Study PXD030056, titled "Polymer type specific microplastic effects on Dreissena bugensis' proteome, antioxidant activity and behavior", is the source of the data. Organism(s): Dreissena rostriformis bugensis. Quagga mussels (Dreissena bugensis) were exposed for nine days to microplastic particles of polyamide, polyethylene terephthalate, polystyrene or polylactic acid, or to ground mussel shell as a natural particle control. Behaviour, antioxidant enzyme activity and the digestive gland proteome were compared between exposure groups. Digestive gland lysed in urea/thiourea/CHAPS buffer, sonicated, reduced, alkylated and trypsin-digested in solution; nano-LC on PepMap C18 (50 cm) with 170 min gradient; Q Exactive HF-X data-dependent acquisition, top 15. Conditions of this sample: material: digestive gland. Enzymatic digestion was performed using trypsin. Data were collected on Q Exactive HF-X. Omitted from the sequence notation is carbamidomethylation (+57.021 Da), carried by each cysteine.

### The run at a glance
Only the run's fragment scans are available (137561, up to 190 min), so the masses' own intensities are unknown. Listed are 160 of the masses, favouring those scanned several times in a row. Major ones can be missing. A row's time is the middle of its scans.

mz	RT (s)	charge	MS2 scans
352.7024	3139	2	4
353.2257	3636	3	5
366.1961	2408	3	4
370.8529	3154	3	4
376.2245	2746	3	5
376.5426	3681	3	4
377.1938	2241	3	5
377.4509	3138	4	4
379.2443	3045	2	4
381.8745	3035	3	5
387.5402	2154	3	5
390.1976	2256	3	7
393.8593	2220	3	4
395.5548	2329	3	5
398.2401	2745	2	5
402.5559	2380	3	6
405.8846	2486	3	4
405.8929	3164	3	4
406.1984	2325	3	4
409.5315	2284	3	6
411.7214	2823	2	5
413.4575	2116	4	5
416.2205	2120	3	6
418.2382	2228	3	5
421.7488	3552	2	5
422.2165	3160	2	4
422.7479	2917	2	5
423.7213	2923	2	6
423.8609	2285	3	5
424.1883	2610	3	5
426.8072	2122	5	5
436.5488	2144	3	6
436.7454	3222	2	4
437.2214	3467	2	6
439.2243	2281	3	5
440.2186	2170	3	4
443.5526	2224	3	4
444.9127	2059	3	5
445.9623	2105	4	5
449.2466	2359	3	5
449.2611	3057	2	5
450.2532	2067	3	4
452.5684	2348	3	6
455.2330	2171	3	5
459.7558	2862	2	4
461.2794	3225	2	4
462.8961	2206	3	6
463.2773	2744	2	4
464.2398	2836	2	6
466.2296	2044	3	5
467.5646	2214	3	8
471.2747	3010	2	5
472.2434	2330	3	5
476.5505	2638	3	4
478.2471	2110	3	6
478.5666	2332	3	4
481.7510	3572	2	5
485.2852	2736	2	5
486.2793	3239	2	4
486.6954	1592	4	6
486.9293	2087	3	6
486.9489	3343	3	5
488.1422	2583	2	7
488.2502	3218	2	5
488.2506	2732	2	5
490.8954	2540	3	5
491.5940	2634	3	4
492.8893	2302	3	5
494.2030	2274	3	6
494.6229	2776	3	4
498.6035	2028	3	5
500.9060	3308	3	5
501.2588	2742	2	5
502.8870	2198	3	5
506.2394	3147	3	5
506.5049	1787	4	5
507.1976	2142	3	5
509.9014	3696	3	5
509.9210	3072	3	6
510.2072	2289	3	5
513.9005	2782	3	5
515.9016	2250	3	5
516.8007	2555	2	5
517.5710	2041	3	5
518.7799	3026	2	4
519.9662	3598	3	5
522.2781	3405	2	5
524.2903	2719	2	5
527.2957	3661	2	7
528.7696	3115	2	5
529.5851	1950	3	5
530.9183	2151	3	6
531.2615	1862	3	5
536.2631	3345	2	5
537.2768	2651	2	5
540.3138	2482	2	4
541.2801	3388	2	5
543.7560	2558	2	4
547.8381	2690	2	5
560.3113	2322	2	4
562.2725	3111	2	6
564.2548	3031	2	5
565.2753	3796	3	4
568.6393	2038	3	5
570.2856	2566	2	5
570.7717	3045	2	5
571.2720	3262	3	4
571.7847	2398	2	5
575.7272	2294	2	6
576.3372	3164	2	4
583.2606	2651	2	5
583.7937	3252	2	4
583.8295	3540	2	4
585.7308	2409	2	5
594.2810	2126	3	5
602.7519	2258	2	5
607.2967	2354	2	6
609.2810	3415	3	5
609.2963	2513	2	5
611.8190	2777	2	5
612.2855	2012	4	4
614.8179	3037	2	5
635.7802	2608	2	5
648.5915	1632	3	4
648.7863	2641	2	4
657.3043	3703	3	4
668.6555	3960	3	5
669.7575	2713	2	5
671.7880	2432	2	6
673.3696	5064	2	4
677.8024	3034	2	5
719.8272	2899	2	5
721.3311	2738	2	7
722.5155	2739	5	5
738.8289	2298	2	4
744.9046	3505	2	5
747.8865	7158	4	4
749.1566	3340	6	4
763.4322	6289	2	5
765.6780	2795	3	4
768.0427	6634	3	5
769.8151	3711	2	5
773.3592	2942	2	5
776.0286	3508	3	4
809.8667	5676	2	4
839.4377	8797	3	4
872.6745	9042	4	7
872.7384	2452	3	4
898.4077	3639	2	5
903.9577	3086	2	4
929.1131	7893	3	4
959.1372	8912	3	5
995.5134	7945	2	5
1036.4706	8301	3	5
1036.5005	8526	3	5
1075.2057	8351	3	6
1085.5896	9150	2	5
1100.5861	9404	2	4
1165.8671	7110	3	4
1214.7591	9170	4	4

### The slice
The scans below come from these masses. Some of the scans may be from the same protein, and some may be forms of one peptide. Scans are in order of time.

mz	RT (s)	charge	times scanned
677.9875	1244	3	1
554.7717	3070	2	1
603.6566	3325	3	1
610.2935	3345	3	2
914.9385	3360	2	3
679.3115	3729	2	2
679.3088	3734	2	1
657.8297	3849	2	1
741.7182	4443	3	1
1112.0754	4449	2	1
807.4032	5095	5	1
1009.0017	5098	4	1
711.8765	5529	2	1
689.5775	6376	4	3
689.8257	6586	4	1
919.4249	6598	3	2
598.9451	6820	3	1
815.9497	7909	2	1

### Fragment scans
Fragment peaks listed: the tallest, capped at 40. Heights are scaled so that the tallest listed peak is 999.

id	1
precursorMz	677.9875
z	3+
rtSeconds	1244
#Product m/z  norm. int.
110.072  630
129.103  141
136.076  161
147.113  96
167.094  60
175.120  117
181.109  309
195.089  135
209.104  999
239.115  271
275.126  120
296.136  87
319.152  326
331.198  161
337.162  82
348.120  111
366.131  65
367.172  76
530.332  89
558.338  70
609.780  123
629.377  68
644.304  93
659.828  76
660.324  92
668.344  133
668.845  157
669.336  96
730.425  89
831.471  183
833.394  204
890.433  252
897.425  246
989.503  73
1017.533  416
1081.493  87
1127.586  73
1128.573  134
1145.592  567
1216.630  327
Annotation: none made
Likeliest peptide: none found
Seems to contain ions of: HAQGETTAGINVR, charge 2, m/z 677.35; its peaks: y_1 175.120, b_2 209.104, b_3 337.162, y_5 558.338, y_6 629.377, y_7 730.425, y_8 831.471, y_10 1017.533, y_11 1145.592, y_12 1216.630

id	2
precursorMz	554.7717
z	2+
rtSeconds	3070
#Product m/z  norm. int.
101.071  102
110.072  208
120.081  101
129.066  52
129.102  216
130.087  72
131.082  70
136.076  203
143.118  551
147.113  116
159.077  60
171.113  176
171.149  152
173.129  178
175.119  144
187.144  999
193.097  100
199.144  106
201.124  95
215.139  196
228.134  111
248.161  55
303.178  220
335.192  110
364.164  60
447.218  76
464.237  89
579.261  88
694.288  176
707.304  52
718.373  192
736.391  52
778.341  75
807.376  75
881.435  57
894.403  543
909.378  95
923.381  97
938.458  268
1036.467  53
Annotation: none made
Likeliest peptide: no reliable match

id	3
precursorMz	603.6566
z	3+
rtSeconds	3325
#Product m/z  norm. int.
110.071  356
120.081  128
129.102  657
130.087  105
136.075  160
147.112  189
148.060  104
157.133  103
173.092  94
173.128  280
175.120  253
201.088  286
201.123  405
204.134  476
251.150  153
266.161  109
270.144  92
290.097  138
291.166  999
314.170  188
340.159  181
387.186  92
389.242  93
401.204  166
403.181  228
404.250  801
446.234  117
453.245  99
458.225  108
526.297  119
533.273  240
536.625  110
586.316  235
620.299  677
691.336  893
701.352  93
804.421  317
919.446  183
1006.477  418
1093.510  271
Annotation:
mz,ion
148.060,y_1
389.242,y_3
526.297,y_4
340.159,b_3
453.245,b_4
110.071,imm. H
Likeliest peptide: TTHLITKEEMVHKLE (90%)

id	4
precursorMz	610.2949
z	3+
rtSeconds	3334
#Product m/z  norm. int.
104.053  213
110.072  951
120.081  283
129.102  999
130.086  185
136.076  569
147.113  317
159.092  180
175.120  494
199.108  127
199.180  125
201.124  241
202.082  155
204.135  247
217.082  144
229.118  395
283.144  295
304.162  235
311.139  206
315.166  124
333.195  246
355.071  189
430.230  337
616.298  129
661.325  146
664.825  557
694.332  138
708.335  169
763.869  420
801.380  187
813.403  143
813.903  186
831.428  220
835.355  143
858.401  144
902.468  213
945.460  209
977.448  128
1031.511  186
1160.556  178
Annotation:
mz,ion
175.120,y_1
661.325,y_5
831.428,y_7
902.468,y_8
1031.511,y_9
1160.556,y_10
616.298,y_11++
664.825,y_12++
708.335,y_13++
858.401,y_16++
229.118,b_2
201.124,a_2
Likeliest peptide: IDANSPAEEAGLKENDR (99%)

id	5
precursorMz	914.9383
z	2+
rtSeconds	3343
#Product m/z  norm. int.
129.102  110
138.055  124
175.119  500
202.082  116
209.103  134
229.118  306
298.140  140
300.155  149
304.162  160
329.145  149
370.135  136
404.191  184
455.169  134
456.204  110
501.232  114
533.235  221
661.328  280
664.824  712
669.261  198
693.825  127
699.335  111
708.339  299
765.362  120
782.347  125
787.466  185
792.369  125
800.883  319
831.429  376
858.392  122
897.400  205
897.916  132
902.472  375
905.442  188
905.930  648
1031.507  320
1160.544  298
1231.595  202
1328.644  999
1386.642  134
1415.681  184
The same neutral mass as scan 4, in a different charge state and at about the same time. Shared peaks include scan 4's y_5, y_7, y_8, y_9, y_10, y_12++, y_13++ and y_16++.
Annotation:
mz,ion
175.119,y_1
404.191,y_3
533.235,y_4
661.328,y_5
831.429,y_7
902.472,y_8
1031.507,y_9
1160.544,y_10
1231.595,y_11
1328.644,y_12
664.824,y_12++
1415.681,y_13
708.339,y_13++
765.362,y_14++
800.883,y_15++
858.392,y_16++
229.118,b_2
300.155,b_3
501.232,b_5
699.335,y_13-H2O++
792.369,y_15-NH3++
905.930,precursor-H2O++
202.082,int(NS)
298.140,int(PAE)
Likeliest peptide: IDANSPAEEAGLKENDR (99%)

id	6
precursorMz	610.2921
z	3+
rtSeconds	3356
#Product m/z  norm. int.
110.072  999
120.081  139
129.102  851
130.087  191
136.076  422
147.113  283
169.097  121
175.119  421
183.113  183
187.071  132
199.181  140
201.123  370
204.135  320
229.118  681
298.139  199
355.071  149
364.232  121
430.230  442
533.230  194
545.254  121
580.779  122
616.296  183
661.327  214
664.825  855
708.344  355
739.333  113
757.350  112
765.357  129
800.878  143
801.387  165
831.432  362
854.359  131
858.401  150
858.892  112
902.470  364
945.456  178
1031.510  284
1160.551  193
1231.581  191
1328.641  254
The same neutral mass as scan 5, at another charge and at about the same time. Recurring here: that scan's y_10, y_11, y_12, y_12++, y_13++, y_14++, y_15++ and y_16++.
Annotation:
mz,ion
175.119,y_1
533.230,y_4
661.327,y_5
831.432,y_7
902.470,y_8
1031.510,y_9
1160.551,y_10
580.779,y_10++
1231.581,y_11
616.296,y_11++
1328.641,y_12
664.825,y_12++
708.344,y_13++
765.357,y_14++
800.878,y_15++
858.401,y_16++
229.118,b_2
201.123,a_2
169.097,int(PA)
187.071,int(DA)
298.139,int(PAE)
801.387,y_15++ isotope
Likeliest peptide: IDANSPAEEAGLKENDR (99%)
Probable co-eluting peptide: ILHTGVCHTDAYTLDGHDPEGK, charge 4, m/z 609.79; its peaks: y_1 147.113, y_2 204.135, b_3 364.232, y_4 430.230, y_5 545.254, y_7 739.333, y_8 854.359

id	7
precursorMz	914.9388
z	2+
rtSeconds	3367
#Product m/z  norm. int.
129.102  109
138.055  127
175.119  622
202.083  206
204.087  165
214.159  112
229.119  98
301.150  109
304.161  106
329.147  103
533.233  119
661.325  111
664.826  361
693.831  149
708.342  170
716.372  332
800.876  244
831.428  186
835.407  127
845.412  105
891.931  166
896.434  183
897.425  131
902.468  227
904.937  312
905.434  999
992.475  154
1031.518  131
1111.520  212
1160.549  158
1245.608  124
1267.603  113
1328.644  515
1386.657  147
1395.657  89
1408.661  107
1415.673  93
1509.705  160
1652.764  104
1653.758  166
Same neutral mass as scan 4, in a different charge state. The peaks in common include that scan's y_1, y_5, y_7, y_8, y_9, y_10, y_12++ and y_13++.
Annotation:
mz,ion
175.119,y_1
533.233,y_4
661.325,y_5
831.428,y_7
902.468,y_8
1031.518,y_9
1160.549,y_10
1328.644,y_12
664.826,y_12++
1415.673,y_13
708.342,y_13++
800.876,y_15++
229.119,b_2
1408.661,b_14-NH3
Likeliest peptide: IDANSPAEEAGLKENDR (99%)

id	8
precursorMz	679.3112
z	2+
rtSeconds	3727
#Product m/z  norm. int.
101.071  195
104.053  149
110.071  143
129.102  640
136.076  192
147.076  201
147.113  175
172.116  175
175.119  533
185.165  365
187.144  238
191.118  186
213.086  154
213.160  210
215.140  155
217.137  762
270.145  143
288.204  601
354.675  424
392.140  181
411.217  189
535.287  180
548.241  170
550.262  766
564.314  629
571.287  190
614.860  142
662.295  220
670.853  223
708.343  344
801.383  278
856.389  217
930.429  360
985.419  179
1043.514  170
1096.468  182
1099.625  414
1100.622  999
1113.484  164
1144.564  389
Annotation:
mz,ion
147.113,y_1
856.389,y_7
985.419,y_8
1113.484,y_9
129.102,y_1-H2O
1096.468,y_9-NH3
548.241,y_9-H2O++
217.137,a_2
101.071,imm. Q
104.053,imm. M
136.076,imm. Y
Likeliest peptide: MIQEACSYVEK (90%)

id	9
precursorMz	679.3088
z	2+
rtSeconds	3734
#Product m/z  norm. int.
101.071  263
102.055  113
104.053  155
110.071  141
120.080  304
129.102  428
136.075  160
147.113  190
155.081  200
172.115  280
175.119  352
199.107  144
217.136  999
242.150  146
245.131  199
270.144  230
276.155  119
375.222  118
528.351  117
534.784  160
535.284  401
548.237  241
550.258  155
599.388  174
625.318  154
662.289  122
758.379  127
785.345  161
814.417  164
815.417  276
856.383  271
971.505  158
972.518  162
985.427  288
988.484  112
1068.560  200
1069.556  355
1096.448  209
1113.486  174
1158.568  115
Same precursor as scan 8 and at about the same time. Recurring here: that scan's y_1, y_7, y_8 and y_9.
Annotation:
mz,ion
147.113,y_1
276.155,y_2
375.222,y_3
625.318,y_5
785.345,y_6
856.383,y_7
985.427,y_8
1113.486,y_9
245.131,b_2
129.102,y_1-H2O
548.237,y_9-H2O++
217.136,a_2
101.071,imm. Q
102.055,imm. E
104.053,imm. M
136.075,imm. Y
Likeliest peptide: MIQEACSYVEK (99%)

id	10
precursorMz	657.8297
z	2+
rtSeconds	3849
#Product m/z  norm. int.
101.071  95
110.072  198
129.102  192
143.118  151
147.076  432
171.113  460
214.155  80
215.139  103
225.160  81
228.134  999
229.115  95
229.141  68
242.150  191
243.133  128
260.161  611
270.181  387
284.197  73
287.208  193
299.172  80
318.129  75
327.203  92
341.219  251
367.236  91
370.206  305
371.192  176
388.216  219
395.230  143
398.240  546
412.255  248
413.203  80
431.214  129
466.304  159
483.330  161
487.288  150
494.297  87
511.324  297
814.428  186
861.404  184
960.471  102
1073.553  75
Annotation:
mz,ion
814.428,y_8
229.115,b_2
129.102,y_1-H2O
Likeliest peptide: IDANSPAEEAGLK (60%) or something unlisted (40%)

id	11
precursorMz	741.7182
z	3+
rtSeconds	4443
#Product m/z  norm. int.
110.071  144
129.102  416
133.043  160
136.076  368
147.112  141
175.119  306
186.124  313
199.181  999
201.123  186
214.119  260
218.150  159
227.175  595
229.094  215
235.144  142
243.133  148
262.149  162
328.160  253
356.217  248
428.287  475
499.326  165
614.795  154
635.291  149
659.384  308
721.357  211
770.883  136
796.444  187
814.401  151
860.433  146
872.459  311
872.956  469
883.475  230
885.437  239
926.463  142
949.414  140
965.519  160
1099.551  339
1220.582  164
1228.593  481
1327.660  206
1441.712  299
Annotation:
mz,ion
175.119,y_1
262.149,y_2
659.384,y_6
796.444,y_7
883.475,y_8
1099.551,y_10
1228.593,y_11
614.795,y_11++
328.160,int(VNN)
110.071,imm. H
Likeliest peptide: IVEVNNVNIESESHGQVISR (90%)

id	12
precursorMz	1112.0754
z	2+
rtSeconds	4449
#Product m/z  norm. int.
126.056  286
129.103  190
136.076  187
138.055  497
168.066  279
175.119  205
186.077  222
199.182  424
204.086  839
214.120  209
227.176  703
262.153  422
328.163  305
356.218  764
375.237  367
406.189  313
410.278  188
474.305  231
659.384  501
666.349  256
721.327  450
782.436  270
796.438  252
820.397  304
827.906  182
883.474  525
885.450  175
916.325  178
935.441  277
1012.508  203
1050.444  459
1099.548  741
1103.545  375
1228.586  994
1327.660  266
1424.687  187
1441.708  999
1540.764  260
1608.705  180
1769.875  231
Same neutral mass as scan 11, in a different charge state and at about the same time. Shared peaks include scan 11's y_1, y_2, y_6, y_7, y_8, y_10 and y_11.
Annotation:
mz,ion
175.119,y_1
262.153,y_2
375.237,y_3
474.305,y_4
659.384,y_6
796.438,y_7
883.474,y_8
1012.508,y_9
1099.548,y_10
1228.586,y_11
1103.545,precursor-NH3++
328.163,int(VNN)
Likeliest peptide: IVEVNNVNIESESHGQVISR (99%)

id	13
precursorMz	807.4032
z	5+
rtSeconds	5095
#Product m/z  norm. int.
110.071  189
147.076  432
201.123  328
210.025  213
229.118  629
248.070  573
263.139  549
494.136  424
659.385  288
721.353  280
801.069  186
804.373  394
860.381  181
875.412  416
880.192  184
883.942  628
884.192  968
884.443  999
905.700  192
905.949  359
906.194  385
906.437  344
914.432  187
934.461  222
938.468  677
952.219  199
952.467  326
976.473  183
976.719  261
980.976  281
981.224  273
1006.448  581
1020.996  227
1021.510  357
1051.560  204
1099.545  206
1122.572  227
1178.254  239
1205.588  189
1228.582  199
Against scan 12, the neutral mass is about 1809.84 Da heavier. Shared peaks include that scan's y_6, y_10 and y_11.
Annotation:
mz,ion
659.385,y_6
1099.545,y_10
1228.582,y_11
1178.254,y_32+++
229.118,b_2
905.949,b_17++
201.123,a_2
110.071,imm. H
Likeliest peptide: IDANSPAEEAGLKENDRIVEVNNVNIESESHGQVISR (60%) or something unlisted (40%)

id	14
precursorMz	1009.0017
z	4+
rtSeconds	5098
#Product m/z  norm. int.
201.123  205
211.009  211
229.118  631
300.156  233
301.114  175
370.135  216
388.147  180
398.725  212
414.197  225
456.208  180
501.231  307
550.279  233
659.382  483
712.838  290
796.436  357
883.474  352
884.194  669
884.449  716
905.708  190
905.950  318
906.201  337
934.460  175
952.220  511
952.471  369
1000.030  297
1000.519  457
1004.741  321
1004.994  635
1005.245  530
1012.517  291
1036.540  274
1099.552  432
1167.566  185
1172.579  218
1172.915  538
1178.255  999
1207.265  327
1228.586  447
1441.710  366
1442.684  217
Compared with scan 12, the neutral mass is about 1809.84 Da heavier. Recurring here: scan 12's y_6, y_7, y_8, y_9, y_10 and y_11.
Annotation:
mz,ion
659.382,y_6
796.436,y_7
398.725,y_7++
883.474,y_8
1012.517,y_9
1099.552,y_10
550.279,y_10++
1228.586,y_11
1178.255,y_32+++
1207.265,y_33+++
229.118,b_2
300.156,b_3
414.197,b_4
501.231,b_5
201.123,a_2
1004.741,precursor-NH3++++
301.114,int(DAN)
388.147,int(DANS)
1004.994,precursor-NH3++++ isotope
1005.245,precursor-NH3++++ 2nd isotope
Likeliest peptide: IDANSPAEEAGLKENDRIVEVNNVNIESESHGQVISR (90%)

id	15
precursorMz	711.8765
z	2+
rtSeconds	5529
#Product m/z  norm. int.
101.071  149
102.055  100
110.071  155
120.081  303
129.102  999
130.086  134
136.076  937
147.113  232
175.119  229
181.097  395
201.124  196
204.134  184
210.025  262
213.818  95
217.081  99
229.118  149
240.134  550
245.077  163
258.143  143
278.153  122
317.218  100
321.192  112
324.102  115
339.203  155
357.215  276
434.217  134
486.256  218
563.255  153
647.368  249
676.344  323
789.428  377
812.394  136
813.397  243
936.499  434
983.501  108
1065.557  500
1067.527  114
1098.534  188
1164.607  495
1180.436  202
Annotation:
mz,ion
175.119,y_1
434.217,y_3
563.255,y_4
676.344,y_5
789.428,y_6
936.499,y_7
1164.607,y_9
258.143,b_2
357.215,b_3
486.256,b_4
240.134,b_2-H2O
339.203,b_3-H2O
102.055,a_1
201.124,int(VE-CO)
229.118,int(VE)
101.071,imm. Q
120.081,imm. F
Likeliest peptide: EKVEFILEQMR isolated at M+1 (99%)

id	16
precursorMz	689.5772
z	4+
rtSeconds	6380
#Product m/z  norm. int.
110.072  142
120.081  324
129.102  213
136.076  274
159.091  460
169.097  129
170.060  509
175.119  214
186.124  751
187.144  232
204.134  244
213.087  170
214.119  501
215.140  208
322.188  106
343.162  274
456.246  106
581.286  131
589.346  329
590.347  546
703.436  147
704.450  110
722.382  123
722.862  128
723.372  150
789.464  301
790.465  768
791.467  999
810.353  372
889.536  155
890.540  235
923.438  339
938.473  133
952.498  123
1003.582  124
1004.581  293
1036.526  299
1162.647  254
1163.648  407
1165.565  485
Annotation:
mz,ion
204.134,y_2
722.382,y_7
722.862,y_13++
938.473,y_17++
129.102,y_1-H2O
186.124,y_2-H2O
110.072,imm. H
120.081,imm. F
136.076,imm. Y
159.091,imm. W
Likeliest peptide: WPDFNGYGFNLHAEKEQGGQYIGK (60%) or something unlisted (40%)
Probable co-eluting peptide: NVELLNDQMFR, charge 2, m/z 689.84; its peaks: y_1 175.119, b_2 214.119, y_2 322.188, b_3 343.162, b_4 456.246, y_4 581.286, y_6 810.353, y_7 923.438, y_8 1036.526, y_9 1165.565

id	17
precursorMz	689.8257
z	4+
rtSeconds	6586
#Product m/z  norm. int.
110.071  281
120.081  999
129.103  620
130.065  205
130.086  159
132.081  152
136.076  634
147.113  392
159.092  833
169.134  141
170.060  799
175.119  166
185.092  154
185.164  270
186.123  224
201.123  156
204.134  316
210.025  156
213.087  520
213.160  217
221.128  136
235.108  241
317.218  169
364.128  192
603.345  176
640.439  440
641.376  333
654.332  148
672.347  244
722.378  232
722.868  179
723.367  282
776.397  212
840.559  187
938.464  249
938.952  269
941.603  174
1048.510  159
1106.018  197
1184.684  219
Annotation:
mz,ion
147.113,y_1
204.134,y_2
317.218,y_3
722.378,y_7
654.332,y_12++
722.868,y_13++
938.464,y_17++
1048.510,y_19++
1106.018,y_20++
129.103,y_1-H2O
130.086,y_1-NH3
186.123,y_2-H2O
185.092,int(PD-CO)
213.087,int(PD)
110.071,imm. H
120.081,imm. F
136.076,imm. Y
159.092,imm. W
723.367,y_13++ isotope
Likeliest peptide: WPDFN[Deamidated]GYGFNLHAEKEQGGQYIGK (75%) or WPDFNGYGFNLHAEKEQGGQYIGK isolated at M+1 (10%)
Either deamidation, or the instrument picked a heavier isotope.

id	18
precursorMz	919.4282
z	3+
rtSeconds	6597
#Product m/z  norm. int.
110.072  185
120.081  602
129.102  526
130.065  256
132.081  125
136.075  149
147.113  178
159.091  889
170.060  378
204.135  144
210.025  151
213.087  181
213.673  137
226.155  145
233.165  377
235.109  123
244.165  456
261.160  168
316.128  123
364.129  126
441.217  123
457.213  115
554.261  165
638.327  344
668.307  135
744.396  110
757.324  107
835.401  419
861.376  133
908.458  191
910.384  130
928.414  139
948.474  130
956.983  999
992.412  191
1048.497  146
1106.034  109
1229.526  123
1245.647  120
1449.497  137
Annotation:
mz,ion
147.113,y_1
204.135,y_2
1048.497,y_19++
1106.034,y_20++
129.102,y_1-H2O
110.072,imm. H
120.081,imm. F
136.075,imm. Y
159.091,imm. W
Likeliest peptide: WPDFN[Deamidated]GYGFNLHAEKEQGGQYIGK (50%) or something unlisted (50%)

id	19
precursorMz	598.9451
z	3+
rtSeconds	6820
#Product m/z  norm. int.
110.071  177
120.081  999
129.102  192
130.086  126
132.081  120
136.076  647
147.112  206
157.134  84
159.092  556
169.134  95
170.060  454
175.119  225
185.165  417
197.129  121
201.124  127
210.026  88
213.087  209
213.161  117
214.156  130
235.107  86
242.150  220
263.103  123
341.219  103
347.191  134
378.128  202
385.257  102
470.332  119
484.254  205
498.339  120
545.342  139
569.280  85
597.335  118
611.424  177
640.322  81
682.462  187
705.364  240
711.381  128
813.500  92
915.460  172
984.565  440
Annotation:
mz,ion
147.112,y_1
347.191,y_3
484.254,y_4
597.335,y_5
711.381,y_6
915.460,y_8
129.102,y_1-H2O
130.086,y_1-NH3
213.087,int(PD)
235.107,int(DF-CO)
263.103,int(DF)
110.071,imm. H
120.081,imm. F
136.076,imm. Y
159.092,imm. W
Likeliest peptide: WPDFNGYGFNLHAEK (90%)
Probable co-eluting peptide: LVGNMALLPLR, charge 2, m/z 598.86; its peaks: y_1 175.119, b_2 213.161, y_3 385.257, y_4 498.339, y_5 611.424, y_6 682.462, y_7 813.500, y_9 984.565

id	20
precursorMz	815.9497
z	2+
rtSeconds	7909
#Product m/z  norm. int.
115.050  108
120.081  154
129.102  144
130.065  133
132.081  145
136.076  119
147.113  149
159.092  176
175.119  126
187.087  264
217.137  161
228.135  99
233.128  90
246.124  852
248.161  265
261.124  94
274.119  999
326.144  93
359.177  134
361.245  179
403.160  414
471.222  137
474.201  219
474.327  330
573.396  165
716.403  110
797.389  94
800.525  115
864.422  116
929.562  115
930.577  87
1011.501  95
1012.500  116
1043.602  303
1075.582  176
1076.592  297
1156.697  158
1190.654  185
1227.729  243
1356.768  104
Annotation:
mz,ion
147.113,y_1
248.161,y_2
361.245,y_3
474.327,y_4
573.396,y_5
800.525,y_7
929.562,y_8
1043.602,y_9
1156.697,y_10
1227.729,y_11
1356.768,y_12
274.119,b_2
403.160,b_3
474.201,b_4
129.102,y_1-H2O
246.124,a_2
228.135,int(LN)
471.222,int(LNEN)
159.092,imm. W
Likeliest peptide: SWEALNENIVLLTK isolated at M+1 (99%)

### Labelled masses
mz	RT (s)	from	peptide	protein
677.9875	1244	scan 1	unknown	-
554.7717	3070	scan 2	unknown	-
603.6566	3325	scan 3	TTHLITKEEMVHKLE	PCI domain-containing protein (A0A9D4LRE2)
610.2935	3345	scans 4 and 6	IDANSPAEEAGLKENDR	PDZ domain-containing protein (A0A9D4S0R2)
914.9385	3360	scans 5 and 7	IDANSPAEEAGLKENDR	PDZ domain-containing protein (A0A9D4S0R2)
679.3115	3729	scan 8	MIQEACSYVEK	PCI domain-containing protein (A0A9D4LRE2)
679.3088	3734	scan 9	MIQEACSYVEK	PCI domain-containing protein (A0A9D4LRE2)
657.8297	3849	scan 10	IDANSPAEEAGLK (uncertain)	PDZ domain-containing protein (A0A9D4S0R2), if the peptide is right
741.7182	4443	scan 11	IVEVNNVNIESESHGQVISR	PDZ domain-containing protein (A0A9D4S0R2)
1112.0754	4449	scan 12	IVEVNNVNIESESHGQVISR	PDZ domain-containing protein (A0A9D4S0R2)
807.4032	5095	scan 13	IDANSPAEEAGLKENDRIVEVNNVNIESESHGQVISR (uncertain)	PDZ domain-containing protein (A0A9D4S0R2), if the peptide is right
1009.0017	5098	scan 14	IDANSPAEEAGLKENDRIVEVNNVNIESESHGQVISR	PDZ domain-containing protein (A0A9D4S0R2)
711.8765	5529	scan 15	EKVEFILEQMR isolated at M+1	PCI domain-containing protein (A0A9D4LRE2)
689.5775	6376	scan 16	WPDFNGYGFNLHAEKEQGGQYIGK (uncertain)	PDZ domain-containing protein (A0A9D4S0R2), if the peptide is right
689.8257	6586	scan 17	WPDFN[Deamidated]GYGFNLHAEKEQGGQYIGK (uncertain)	PDZ domain-containing protein (A0A9D4S0R2)
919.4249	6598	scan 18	WPDFN[Deamidated]GYGFNLHAEKEQGGQYIGK (uncertain)	PDZ domain-containing protein (A0A9D4S0R2), if the peptide is right
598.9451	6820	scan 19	WPDFNGYGFNLHAEK	PDZ domain-containing protein (A0A9D4S0R2)
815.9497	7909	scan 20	SWEALNENIVLLTK isolated at M+1	PCI domain-containing protein (A0A9D4LRE2)

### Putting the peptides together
- Scans 3, 8, 9, 15 and 20: 4 peptides of PCI domain-containing protein (DPMN_026575, A0A9D4LRE2, Dreissena polymorpha). These scans cover residues 76-89, 101-111, 178-188 and 440-454 of its 454 residues.
- Scans 4, 5, 6, 7, 11, 12, 14, 17 and 19: 5 peptides of PDZ domain-containing protein (DPMN_010109, A0A9D4S0R2, Dreissena polymorpha). These scans cover residues 312-372 of its 442 residues. Scans 10, 13, 16 and 18 may belong here too.